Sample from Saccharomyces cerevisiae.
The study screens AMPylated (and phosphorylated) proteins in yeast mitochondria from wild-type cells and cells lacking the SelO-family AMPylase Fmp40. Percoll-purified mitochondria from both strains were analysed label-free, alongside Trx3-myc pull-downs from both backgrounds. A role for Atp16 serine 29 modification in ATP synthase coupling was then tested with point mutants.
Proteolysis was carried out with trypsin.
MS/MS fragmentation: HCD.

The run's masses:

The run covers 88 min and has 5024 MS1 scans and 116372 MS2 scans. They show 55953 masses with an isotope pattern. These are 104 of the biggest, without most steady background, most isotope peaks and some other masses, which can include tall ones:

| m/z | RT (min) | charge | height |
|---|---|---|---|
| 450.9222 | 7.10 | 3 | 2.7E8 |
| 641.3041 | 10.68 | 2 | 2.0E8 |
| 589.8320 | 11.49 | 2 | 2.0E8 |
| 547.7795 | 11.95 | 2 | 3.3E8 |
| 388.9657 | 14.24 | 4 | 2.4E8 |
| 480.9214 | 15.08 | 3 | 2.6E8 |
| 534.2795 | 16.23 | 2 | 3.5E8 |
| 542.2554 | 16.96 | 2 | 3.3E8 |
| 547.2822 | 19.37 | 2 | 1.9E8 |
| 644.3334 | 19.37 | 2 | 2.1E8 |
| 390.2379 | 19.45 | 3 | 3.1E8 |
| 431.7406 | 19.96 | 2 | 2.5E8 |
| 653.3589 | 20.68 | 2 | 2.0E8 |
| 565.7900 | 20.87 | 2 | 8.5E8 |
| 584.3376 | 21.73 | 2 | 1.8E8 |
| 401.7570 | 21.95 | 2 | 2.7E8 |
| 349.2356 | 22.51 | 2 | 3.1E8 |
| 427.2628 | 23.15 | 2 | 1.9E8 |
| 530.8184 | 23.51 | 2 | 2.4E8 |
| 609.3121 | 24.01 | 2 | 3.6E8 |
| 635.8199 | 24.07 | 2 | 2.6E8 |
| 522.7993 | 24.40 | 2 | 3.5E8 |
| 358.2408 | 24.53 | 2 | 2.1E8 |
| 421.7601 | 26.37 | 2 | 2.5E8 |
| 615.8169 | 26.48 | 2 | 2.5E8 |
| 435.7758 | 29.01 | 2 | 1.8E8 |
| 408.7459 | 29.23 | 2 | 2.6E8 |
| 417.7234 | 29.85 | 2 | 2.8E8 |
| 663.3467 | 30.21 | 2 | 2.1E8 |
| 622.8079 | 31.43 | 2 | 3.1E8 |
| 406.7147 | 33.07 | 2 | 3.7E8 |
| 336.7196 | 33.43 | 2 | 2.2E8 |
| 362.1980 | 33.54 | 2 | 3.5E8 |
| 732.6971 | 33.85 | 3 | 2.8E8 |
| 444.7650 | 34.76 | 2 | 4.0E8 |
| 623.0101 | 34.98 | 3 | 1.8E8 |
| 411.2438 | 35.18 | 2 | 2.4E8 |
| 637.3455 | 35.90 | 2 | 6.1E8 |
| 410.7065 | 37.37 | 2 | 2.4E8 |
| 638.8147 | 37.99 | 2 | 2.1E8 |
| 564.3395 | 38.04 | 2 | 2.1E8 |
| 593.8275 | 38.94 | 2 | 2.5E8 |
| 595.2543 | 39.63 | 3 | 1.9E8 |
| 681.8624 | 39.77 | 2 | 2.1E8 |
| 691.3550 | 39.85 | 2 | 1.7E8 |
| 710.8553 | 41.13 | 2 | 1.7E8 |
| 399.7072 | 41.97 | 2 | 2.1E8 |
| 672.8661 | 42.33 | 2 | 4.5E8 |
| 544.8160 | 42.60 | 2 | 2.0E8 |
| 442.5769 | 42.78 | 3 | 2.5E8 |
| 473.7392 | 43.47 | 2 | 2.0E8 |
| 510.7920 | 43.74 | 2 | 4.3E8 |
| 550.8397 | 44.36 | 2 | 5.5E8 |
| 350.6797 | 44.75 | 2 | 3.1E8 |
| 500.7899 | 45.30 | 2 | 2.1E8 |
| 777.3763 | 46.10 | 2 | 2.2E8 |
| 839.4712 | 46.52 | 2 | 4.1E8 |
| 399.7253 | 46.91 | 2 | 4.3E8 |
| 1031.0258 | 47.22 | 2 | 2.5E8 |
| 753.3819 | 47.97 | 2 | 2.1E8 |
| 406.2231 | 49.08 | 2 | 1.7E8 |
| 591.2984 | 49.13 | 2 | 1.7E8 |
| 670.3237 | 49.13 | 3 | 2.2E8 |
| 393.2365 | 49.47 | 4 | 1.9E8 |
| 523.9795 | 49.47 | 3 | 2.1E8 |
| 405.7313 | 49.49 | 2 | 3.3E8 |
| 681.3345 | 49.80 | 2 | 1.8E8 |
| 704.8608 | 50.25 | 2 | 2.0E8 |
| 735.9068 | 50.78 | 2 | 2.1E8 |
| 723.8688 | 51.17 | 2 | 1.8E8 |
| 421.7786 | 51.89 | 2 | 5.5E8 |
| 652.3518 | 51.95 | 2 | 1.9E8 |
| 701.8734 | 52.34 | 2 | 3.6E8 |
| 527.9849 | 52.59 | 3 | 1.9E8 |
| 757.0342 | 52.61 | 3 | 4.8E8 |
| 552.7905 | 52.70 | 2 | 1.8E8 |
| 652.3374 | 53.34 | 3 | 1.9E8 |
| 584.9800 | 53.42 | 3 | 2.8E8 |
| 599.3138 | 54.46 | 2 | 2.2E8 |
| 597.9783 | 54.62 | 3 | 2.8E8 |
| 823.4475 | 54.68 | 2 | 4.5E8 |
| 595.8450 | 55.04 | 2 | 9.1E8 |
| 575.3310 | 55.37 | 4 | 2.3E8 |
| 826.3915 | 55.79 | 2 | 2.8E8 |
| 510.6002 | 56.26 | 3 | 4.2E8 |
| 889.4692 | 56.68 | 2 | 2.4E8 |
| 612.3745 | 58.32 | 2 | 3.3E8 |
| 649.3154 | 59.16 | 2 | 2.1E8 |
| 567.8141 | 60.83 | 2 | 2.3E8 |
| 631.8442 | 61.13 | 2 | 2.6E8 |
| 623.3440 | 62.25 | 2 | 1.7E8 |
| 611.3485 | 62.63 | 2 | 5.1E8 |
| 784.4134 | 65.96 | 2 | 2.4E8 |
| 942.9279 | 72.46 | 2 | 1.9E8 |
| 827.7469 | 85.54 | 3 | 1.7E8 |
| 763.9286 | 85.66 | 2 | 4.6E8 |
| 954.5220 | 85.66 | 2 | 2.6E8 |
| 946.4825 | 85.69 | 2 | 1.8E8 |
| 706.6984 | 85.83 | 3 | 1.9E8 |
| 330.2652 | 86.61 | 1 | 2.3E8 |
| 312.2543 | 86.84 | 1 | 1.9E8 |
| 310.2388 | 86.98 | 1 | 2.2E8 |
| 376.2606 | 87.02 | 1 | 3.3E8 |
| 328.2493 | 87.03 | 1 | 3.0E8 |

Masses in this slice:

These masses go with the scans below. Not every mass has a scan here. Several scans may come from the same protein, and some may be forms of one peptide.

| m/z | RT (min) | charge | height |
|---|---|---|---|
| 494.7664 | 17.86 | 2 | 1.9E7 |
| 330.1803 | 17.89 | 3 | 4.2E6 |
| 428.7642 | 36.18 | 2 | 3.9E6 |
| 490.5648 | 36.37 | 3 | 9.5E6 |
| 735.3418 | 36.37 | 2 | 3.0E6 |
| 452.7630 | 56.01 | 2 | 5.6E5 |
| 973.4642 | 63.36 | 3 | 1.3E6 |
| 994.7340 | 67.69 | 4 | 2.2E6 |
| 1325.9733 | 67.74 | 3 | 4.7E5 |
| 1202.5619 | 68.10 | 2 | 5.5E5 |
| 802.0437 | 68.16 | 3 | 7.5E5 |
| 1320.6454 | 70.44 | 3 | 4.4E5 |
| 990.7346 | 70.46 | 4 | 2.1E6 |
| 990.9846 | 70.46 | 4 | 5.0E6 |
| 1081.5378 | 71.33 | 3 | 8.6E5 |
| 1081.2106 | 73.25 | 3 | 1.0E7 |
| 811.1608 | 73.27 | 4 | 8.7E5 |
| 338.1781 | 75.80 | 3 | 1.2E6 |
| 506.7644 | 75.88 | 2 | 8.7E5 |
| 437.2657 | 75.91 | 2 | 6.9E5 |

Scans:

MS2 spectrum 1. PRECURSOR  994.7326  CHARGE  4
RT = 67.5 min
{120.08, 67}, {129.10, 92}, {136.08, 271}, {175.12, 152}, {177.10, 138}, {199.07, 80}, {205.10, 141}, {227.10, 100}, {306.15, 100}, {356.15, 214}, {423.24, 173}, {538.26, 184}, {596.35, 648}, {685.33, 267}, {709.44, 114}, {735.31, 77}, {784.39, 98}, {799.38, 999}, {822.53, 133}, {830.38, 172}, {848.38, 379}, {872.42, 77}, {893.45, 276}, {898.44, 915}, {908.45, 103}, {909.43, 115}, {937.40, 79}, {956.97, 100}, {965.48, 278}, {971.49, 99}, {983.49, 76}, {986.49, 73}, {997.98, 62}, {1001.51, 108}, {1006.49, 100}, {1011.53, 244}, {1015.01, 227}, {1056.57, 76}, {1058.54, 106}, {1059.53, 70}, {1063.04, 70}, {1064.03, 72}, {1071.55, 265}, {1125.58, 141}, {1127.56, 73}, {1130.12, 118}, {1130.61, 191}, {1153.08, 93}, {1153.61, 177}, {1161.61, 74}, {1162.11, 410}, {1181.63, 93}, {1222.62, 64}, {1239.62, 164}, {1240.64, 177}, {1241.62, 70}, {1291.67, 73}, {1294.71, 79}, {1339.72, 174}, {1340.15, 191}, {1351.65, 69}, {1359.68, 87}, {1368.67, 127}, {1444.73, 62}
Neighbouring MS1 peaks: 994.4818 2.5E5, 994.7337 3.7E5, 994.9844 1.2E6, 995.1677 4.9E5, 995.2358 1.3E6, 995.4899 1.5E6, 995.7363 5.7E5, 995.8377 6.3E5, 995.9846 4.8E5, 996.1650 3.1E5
Likeliest peptide: ESM[Oxidation]ENKLPLSLADKENNVIYSSEENNLVNFDTFR
Est. probability: 99%
Peak labels:
F immonium 120.08
Y immonium 136.08
y1 175.12
b2-H2O 199.07
y3 423.24
y4 538.26
y5 685.33
b6 735.31
b7-CH4SO 784.39
y6 799.38
b7-H2O 830.38
b7 848.38
y7 898.44
b16++ 908.45
b17-NH3++ 956.97
b17++ 965.48
b18-NH3++ 1006.49
y8 1011.53
b18++ 1015.01
b9 1058.54
b19-NH3++ 1063.04
b19++ 1071.55
y9 1125.58
b10-H2O 1127.56
b20++ 1153.08
y10 1239.62
b11-H2O 1240.64
b11-NH3 1241.62
y11-NH3 1351.65
y11 1368.67
b13 1444.73

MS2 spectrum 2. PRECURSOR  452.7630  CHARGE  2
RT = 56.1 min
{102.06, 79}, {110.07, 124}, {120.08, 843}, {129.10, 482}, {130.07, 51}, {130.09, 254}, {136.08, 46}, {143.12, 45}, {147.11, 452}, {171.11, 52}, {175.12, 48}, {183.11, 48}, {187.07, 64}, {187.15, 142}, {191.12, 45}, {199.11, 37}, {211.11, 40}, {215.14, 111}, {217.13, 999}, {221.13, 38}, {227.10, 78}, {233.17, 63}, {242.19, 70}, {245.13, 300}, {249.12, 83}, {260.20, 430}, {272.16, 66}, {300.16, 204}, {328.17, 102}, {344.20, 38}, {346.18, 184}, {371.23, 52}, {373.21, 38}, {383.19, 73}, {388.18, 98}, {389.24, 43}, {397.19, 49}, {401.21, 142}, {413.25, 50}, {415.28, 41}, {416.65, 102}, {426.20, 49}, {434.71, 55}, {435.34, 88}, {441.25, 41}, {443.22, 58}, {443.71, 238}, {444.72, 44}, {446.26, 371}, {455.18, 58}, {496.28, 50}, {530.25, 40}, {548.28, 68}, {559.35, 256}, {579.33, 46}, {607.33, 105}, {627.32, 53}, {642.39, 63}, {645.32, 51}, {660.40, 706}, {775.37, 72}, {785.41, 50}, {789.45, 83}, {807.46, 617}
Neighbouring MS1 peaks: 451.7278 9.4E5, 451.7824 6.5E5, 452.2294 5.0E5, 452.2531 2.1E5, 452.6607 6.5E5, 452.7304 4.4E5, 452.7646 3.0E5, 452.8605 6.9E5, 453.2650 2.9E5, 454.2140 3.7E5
Likeliest peptide: PFTIGELK
Est. probability: 99%
Peak labels:
E immonium 102.06
F immonium 120.08
y1-H2O 129.10
y1-NH3 130.09
internal-IG-CO 143.12
y1 147.11
internal-IG 171.11
internal-GE 187.07
internal-TI-CO 187.15
internal-TI 215.14
a2 217.13
internal-FT-CO 221.13
y2-H2O 242.19
b2 245.13
internal-FT 249.12
y2 260.20
internal-TIG 272.16
internal-IGE 300.16
b3-H2O 328.17
b3 346.18
y3-H2O 371.23
y3 389.24
internal-TIGE 401.21
b4-H2O 441.25
y4 446.26
y5 559.35
b6-H2O 627.32
b6 645.32
y6 660.40
y7-H2O 789.45
y7 807.46

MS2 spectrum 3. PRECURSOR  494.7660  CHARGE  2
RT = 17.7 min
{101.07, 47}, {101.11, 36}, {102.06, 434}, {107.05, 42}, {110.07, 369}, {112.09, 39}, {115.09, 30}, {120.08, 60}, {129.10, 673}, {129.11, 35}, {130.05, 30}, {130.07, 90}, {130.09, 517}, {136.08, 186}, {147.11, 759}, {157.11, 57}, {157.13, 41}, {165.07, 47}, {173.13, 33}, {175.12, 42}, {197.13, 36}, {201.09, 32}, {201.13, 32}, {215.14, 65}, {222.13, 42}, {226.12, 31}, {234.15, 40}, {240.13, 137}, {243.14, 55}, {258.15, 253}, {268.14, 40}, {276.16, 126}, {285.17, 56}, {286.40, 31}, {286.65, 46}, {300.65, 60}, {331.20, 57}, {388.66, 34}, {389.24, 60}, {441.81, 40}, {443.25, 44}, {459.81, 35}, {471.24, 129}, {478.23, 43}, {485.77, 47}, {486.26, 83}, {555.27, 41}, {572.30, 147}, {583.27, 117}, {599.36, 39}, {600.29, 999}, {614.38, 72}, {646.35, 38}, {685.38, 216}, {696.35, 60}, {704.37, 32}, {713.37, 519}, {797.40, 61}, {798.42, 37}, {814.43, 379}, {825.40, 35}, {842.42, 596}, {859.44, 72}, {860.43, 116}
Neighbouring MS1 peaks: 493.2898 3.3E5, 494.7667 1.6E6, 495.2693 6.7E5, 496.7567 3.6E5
Likeliest peptide: RQWELEK
Est. probability: 99%
Peak labels:
Q immonium 101.07
K immonium 101.11
E immonium 102.06
R-NH3 immonium 112.09
y1-H2O 129.10
a1 129.11
y1-NH3 130.09
y1 147.11
internal-EL-CO 215.14
internal-EL 243.14
y2-H2O 258.15
b2-NH3 268.14
y2 276.16
b2 285.17
b4++ 300.65
y3 389.24
a3 443.25
b3 471.24
parent-H2O++ 485.77
parent-NH3++ 486.26
a4 572.30
b4-NH3 583.27
b4 600.29
a5 685.38
b5-NH3 696.35
y5 704.37
b5 713.37
y6-H2O 814.43
b6-NH3 825.40
b6 842.42

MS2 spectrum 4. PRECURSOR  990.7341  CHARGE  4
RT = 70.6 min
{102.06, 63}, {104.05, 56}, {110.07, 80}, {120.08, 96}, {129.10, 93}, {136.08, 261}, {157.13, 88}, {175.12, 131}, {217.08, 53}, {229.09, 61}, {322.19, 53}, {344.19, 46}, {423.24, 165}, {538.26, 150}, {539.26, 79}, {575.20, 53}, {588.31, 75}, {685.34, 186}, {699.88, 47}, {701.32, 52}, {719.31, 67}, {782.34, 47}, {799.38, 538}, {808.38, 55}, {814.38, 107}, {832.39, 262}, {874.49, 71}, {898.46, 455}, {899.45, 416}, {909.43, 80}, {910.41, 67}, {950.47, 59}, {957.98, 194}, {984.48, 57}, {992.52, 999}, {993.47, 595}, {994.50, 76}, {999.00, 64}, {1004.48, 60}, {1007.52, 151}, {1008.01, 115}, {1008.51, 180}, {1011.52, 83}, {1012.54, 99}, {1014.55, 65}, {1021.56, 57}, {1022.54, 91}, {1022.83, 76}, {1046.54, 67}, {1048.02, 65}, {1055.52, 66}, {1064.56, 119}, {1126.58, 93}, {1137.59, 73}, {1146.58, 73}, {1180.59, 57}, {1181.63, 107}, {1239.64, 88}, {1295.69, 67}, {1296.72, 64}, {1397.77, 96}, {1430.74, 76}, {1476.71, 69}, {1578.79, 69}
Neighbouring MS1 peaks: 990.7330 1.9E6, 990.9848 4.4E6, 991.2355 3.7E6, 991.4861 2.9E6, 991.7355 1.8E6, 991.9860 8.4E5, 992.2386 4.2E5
Relative to scan 1, this peptide measures about 15.99 Da lighter. The peaks in common include scan 1's y1, y3, y4, y5, y6, y7, y8 and y10. Shifted by that mass: scan 1's b6 to 719.31, b7 to 832.39.
Likeliest peptide: ESMENKLPLSLADKENNVIYSSEENNLVNFDTFR
Est. probability: 90%
Peak labels:
a1 102.06
M immonium 104.05
F immonium 120.08
Y immonium 136.08
y1 175.12
b2 217.08
y2 322.19
y3 423.24
y4 538.26
y5 685.34
b6 719.31
y6-NH3 782.34
y6 799.38
b7-H2O 814.38
b7 832.39
y7 898.46
y8-NH3 994.50
y8 1011.52
y10 1239.64
b12-H2O 1295.69

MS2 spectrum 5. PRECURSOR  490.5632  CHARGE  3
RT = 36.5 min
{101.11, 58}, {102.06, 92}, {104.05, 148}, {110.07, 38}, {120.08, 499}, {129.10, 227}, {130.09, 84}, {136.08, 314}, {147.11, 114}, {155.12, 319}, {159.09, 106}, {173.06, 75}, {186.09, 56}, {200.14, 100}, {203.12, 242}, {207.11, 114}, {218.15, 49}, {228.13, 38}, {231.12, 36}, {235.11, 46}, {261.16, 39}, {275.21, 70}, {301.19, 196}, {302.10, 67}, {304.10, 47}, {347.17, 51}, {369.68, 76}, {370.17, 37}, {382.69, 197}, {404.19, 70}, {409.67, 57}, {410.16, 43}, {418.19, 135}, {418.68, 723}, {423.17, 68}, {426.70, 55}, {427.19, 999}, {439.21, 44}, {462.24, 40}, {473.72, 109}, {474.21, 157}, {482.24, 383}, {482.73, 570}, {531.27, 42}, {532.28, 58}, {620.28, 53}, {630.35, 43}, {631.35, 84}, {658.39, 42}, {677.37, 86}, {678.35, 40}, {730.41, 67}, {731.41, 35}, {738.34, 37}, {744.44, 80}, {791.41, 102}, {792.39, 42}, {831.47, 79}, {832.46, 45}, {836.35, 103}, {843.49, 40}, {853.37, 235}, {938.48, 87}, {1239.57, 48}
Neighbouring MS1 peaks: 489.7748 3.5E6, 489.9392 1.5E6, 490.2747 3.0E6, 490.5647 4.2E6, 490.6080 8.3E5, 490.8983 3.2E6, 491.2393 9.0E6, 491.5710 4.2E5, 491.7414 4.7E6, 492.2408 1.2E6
Likeliest peptide: VMGDEFNWSEKK
Est. probability: 99%
Peak labels:
K immonium 101.11
E immonium 102.06
M immonium 104.05
F immonium 120.08
y1-H2O 129.10
y1-NH3 130.09
y1 147.11
W immonium 159.09
a2 203.12
b2 231.12
y2 275.21
y5 677.37
y6 791.41
y7 938.48
y10 1239.57

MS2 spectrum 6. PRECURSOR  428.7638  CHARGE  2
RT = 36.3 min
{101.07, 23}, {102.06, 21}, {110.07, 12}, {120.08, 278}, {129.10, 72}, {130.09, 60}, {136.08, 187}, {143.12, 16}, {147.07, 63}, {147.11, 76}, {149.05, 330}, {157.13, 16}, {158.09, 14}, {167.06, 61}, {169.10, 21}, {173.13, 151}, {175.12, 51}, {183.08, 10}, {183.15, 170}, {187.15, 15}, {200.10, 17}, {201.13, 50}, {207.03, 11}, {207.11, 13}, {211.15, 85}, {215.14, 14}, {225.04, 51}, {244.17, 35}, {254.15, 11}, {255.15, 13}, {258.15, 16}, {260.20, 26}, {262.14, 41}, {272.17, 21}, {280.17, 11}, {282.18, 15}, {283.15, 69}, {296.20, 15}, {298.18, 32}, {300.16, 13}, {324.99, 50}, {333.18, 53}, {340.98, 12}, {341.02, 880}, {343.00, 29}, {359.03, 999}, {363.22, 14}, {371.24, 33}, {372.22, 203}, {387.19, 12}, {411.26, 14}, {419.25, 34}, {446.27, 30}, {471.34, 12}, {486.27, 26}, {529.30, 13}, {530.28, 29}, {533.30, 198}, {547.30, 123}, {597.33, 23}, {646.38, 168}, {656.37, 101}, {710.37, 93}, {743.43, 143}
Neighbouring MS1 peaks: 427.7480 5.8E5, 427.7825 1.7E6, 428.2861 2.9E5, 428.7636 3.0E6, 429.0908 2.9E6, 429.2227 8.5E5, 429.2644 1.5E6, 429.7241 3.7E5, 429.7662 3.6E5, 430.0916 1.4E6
Likeliest peptide: LPLSLADK
Est. probability: 99%
Peak labels:
y1-H2O 129.10
y1-NH3 130.09
y1 147.11
a2 183.15
b2 211.15
y5-H2O++ 258.15
y2 262.14
internal-PLS-H2O 280.17
internal-PLS 298.18
y3 333.18
y7-H2O++ 363.22
y7++ 372.22
internal-SLAD 387.19
b4 411.26
y4 446.27
y5 533.30
internal-PLSLAD 597.33
y6 646.38
y7 743.43

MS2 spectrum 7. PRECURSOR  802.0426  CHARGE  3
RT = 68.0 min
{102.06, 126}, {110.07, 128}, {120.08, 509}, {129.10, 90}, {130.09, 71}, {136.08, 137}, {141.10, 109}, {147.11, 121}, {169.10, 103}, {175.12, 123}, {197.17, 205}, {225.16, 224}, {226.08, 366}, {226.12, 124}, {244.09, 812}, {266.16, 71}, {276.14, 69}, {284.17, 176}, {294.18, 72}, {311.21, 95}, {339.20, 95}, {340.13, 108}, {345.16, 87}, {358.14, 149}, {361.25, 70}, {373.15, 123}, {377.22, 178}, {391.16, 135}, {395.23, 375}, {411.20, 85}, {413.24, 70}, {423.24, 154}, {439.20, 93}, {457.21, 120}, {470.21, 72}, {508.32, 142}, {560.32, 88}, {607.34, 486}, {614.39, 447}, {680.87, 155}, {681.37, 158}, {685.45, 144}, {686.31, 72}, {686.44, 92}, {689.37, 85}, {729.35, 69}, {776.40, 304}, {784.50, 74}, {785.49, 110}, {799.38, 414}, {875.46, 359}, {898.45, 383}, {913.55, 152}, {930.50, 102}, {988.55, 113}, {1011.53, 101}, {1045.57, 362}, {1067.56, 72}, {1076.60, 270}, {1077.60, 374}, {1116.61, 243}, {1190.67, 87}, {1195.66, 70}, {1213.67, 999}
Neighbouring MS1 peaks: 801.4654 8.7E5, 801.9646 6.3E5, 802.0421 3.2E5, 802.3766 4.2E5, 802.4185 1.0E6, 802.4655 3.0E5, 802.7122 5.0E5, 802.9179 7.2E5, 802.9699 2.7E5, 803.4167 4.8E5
Relative to scan 4, this peptide measures about 1555.80 Da lighter. The peaks in common include scan 4's y1, y3, y6, y7 and y8.
Likeliest peptide: ENNVIYSSEENNLVNFDTFR
Est. probability: 90%
Peak labels:
a1 102.06
F immonium 120.08
Y immonium 136.08
y1 175.12
b2-H2O 226.08
b2 244.09
b3-H2O 340.13
b3 358.14
y3 423.24
b4-H2O 439.20
b4 457.21
y6 799.38
y7 898.45
y8 1011.53

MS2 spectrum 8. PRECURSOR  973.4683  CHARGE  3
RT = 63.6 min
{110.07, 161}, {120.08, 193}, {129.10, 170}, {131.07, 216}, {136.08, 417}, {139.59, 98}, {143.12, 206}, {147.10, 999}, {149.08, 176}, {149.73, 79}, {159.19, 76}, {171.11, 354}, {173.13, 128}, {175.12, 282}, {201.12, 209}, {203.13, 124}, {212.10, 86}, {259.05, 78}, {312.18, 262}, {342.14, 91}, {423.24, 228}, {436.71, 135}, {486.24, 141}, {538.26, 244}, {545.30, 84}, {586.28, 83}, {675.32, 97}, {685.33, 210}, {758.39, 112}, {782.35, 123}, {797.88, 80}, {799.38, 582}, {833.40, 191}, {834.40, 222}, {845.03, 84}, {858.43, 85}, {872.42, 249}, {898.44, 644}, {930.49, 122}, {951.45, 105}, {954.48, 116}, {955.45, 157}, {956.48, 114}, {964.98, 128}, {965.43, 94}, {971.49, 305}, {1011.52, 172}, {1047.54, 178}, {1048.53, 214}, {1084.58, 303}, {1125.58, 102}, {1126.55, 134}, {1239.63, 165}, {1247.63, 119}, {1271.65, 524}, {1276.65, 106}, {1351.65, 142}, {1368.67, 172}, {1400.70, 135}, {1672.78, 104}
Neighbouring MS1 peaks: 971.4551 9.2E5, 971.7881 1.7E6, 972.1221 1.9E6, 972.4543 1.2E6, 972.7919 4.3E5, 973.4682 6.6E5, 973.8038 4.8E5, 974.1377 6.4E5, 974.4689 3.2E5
Against scan 7, this peptide measures about 514.28 Da heavier. Recurring here: scan 7's y1, y3, y6, y7 and y8. Moved by the same mass: scan 7's b2 to 758.39 (b7 here), b3 to 872.42 (b8 here), b4 to 971.49 (b9 here).
Likeliest peptide: SLADKENNVIYSSEENNLVNFDTFR
Est. probability: 99%
Peak labels:
F immonium 120.08
Y immonium 136.08
a2 173.13
y1 175.12
b2 201.12
y3 423.24
b8++ 436.71
b9++ 486.24
y4 538.26
y5 685.33
b7 758.39
y6-NH3 782.35
y6 799.38
b8 872.42
y7 898.44
b9 971.49
y8 1011.52
b10 1084.58
y9 1125.58
y10 1239.63
b11 1247.63
y11-NH3 1351.65
y11 1368.67

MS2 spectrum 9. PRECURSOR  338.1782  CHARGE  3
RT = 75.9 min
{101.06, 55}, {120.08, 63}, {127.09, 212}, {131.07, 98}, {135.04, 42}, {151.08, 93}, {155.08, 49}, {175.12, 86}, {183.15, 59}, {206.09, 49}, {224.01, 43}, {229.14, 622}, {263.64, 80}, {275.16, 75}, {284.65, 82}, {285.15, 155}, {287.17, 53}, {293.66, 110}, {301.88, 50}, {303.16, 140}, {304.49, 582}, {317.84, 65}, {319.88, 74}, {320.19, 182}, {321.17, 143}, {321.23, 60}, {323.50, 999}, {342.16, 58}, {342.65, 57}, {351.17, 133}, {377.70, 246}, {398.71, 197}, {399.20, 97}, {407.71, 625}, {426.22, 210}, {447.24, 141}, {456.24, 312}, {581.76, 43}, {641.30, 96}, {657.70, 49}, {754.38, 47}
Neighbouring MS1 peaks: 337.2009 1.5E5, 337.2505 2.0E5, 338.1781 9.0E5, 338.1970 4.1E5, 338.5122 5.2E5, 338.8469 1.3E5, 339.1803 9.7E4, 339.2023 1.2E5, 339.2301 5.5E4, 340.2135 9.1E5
Likeliest peptide: TPLDFLLR with a calcium ion in place of two protons (+37.947 Da) (unlocalised)
Est. probability: 90%
Peak labels:
F immonium 120.08
y1 175.12
y7+++ 304.49
y5-H2O++ 342.16
y5-NH3++ 342.65
y5++ 351.17
y6-H2O++ 398.71
y6-NH3++ 399.20
y6++ 407.71
y7-H2O++ 447.24
y7++ 456.24

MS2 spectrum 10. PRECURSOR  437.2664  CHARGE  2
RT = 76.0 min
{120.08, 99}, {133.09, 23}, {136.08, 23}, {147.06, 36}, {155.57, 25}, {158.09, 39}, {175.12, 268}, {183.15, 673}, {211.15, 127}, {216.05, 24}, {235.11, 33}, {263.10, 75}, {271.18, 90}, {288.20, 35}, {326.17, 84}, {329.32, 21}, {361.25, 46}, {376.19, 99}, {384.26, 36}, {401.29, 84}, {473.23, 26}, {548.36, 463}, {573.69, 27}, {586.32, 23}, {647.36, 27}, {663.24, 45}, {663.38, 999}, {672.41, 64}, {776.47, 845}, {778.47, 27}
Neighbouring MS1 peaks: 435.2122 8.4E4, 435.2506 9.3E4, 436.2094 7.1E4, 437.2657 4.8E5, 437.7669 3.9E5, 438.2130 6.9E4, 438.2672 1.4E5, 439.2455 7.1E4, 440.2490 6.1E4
Likeliest peptide: PLDFLLR
Est. probability: 99%
Peak labels:
F immonium 120.08
y1-NH3 158.09
y1 175.12
a2 183.15
b2 211.15
internal-DF-CO 235.11
internal-DF 263.10
y2-NH3 271.18
y2 288.20
b3 326.17
internal-LDF 376.19
y3-NH3 384.26
y3 401.29
b4 473.23
y4 548.36
b5 586.32
y5 663.38
y6 776.47

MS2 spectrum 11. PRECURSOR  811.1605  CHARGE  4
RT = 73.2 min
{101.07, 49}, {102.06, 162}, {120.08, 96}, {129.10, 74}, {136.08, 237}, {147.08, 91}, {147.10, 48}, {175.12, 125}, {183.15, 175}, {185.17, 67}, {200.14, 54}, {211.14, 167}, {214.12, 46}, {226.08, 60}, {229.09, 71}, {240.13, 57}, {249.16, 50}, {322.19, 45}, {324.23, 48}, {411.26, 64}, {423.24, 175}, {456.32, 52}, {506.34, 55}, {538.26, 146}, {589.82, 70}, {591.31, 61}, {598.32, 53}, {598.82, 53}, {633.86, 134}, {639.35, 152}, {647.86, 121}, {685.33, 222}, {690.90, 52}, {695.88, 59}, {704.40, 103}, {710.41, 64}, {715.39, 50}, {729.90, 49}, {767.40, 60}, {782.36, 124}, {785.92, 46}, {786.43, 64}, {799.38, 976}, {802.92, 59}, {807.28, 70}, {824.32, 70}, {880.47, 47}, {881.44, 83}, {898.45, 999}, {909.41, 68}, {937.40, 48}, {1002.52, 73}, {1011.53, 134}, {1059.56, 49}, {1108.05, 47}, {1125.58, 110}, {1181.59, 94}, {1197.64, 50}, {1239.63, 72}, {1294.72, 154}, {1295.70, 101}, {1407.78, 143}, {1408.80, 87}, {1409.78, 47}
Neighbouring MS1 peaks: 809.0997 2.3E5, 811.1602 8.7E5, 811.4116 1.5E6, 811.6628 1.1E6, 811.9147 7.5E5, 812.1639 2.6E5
Relative to scan 8, the neutral mass is about 323.23 Da heavier. The peaks in common include that scan's y3, y4, y5, y6, y7, y8, y9 and y10. Moved by the same mass, divided by the ion's charge: that scan's b8++ to 598.32 (b11++ here), b9 to 1294.72 (b12 here), b9++ to 647.86 (b12++ here).
Likeliest peptide: LPLSLADKENNVIYSSEENNLVNFDTFR
Est. probability: 99%
Peak labels:
E immonium 102.06
F immonium 120.08
Y immonium 136.08
y1 175.12
a2 183.15
b2 211.14
internal-NV 214.12
internal-NN 229.09
y2 322.19
b3 324.23
b4 411.26
y3 423.24
b5-H2O 506.34
y4 538.26
b11-NH3++ 589.82
b11++ 598.32
b11++ 13C 598.82
b12-NH3++ 639.35
b12++ 647.86
y5 685.33
b13-NH3++ 695.88
b13++ 704.40
b7 710.41
y6-NH3 782.36
b14++ 785.92
b14++ 13C 786.43
y6 799.38
y7 898.45
y15-NH3++ 909.41
y8 1011.53
y9 1125.58
y10 1239.63
b12 1294.72
b13 1407.78

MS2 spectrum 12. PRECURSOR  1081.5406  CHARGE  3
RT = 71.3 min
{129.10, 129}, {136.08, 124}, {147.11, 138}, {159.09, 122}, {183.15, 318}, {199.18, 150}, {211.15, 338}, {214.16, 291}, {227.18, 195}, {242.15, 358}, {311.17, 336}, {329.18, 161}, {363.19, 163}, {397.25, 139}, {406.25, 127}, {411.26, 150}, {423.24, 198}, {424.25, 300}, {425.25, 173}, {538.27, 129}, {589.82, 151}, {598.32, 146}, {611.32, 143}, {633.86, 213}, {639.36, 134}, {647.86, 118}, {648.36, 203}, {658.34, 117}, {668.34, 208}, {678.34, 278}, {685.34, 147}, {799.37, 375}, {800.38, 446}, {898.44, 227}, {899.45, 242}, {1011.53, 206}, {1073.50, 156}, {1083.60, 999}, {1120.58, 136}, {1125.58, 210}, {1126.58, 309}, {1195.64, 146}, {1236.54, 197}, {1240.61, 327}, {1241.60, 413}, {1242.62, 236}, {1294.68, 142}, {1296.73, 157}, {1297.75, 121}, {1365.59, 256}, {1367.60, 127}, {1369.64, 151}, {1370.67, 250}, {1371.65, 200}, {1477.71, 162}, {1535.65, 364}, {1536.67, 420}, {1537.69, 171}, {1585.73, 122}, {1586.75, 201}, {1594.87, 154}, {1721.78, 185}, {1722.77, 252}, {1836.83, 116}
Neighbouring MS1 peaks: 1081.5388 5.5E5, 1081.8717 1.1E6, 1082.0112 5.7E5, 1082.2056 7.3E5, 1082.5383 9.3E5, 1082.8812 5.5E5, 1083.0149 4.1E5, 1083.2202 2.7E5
Compared with scan 11, this peptide measures about 0.99 Da heavier. Shared peaks include that scan's b12++, y3, y4, y5, y6, y7, y8 and y9. Shifted by that mass: scan 11's y10 to 1240.61.
Likeliest peptide: LPLSLADKENNVIYSSEEN[Deamidated]NLVNFDTFR
Est. probability: 95%
Runners-up: LPLSLADKENNVIYSSEENN[Deamidated]LVNFDTFR, 5%
Same sequence; the site is what is uncertain.
Peak labels (top candidate):
Y immonium 136.08
a2 183.15
b2 211.15
b4 411.26
y3 423.24
y4 538.27
b11-NH3++ 589.82
b11++ 598.32
b12++ 647.86
y5 685.34
y6 799.37
y7 898.44
y7 13C 899.45
y8 1011.53
y9 1125.58
b11 1195.64
y10 1240.61
b12 1294.68
y11 1369.64
y13 1585.73

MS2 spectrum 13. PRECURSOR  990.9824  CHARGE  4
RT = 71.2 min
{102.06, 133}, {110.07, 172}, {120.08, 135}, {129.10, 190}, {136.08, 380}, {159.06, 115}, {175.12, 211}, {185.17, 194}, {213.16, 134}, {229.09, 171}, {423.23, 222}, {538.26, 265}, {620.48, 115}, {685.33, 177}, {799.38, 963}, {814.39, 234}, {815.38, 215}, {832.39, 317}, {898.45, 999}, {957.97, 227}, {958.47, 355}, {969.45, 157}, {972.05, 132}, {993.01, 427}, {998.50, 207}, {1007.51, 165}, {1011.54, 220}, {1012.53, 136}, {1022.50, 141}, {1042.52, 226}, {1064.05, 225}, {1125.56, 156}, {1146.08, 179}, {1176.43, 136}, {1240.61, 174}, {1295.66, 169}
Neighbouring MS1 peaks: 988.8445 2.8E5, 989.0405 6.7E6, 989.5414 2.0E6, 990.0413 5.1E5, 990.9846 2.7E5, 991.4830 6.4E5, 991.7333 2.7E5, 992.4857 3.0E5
Likeliest peptide: ESMENKLPLSLADKEN[Deamidated]NVIYSSEENNLVNFDTFR
Est. probability: 35%
Runners-up: ESMENKLPLSLADKENN[Deamidated]VIYSSEENNLVNFDTFR, 35%; anything else, 30%
Same sequence; the site is what is uncertain.
Peak labels (top candidate):
a1 102.06
F immonium 120.08
Y immonium 136.08
y1 175.12
internal-VI-CO 185.17
internal-VI 213.16
internal-NN 229.09
y3 423.23
y4 538.26
y5 685.33
y6 799.38
b7-H2O 814.39
b7-NH3 815.38
b7 832.39
y7 898.45
b17++ 957.97
b17++ 13C 958.47
b18-H2O++ 998.50
b18++ 1007.51
y8 1011.54
b9 1042.52
b19++ 1064.05
y9 1125.56
b12-H2O 1295.66

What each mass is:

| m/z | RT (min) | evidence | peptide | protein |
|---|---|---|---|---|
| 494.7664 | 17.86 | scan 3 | RQWELEK | GUT2 |
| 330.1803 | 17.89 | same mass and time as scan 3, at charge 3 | RQWELEK | GUT2 |
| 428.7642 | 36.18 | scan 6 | LPLSLADK | GUT2 |
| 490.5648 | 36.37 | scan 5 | VMGDEFNWSEKK | GUT2 |
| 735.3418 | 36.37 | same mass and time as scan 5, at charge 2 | VMGDEFNWSEKK | GUT2 |
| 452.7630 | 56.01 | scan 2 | PFTIGELK | GUT2 |
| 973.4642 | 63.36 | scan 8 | SLADKENNVIYSSEENNLVNFDTFR | GUT2 |
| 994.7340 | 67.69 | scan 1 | ESM[Oxidation]ENKLPLSLADKENNVIYSSEENNLVNFDTFR | GUT2 |
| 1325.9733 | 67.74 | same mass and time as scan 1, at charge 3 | ESM[Oxidation]ENKLPLSLADKENNVIYSSEENNLVNFDTFR | GUT2 |
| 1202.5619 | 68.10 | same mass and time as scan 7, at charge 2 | ENNVIYSSEENNLVNFDTFR | GUT2 |
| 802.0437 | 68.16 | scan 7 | ENNVIYSSEENNLVNFDTFR | GUT2 |
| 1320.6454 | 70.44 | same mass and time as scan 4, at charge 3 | ESMENKLPLSLADKENNVIYSSEENNLVNFDTFR | GUT2 |
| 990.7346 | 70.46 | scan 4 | ESMENKLPLSLADKENNVIYSSEENNLVNFDTFR | GUT2 |
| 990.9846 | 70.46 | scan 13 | ESMENKLPLSLADKEN[Deamidated]NVIYSSEENNLVNFDTFR (only a guess) | GUT2, if the peptide is right |
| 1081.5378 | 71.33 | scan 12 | LPLSLADKENNVIYSSEEN[Deamidated]NLVNFDTFR (site uncertain) | GUT2 |
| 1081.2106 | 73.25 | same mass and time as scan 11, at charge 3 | LPLSLADKENNVIYSSEENNLVNFDTFR | GUT2 |
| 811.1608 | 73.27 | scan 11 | LPLSLADKENNVIYSSEENNLVNFDTFR | GUT2 |
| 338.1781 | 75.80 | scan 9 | TPLDFLLR with a calcium ion in place of two protons (+37.947 Da) (unlocalised) | GUT2 |
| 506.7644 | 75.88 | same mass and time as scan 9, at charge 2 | TPLDFLLR with a calcium ion in place of two protons (+37.947 Da); the site is not settled | GUT2 |
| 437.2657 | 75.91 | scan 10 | PLDFLLR | GUT2 (or a close relative) |

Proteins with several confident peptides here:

- Scans 1, 2, 3, 4, 5, 6, 7, 8, 9, 10, 11 and 12: 10 peptides of Glycerol-3-phosphate dehydrogenase, mitochondrial (GUT2, P32191). These scans cover residues 540-573, 575-582, 592-599 and 621-639 of its 649 residues. 1 of the peptides could also come from a close relative. Scan 13 may belong here too.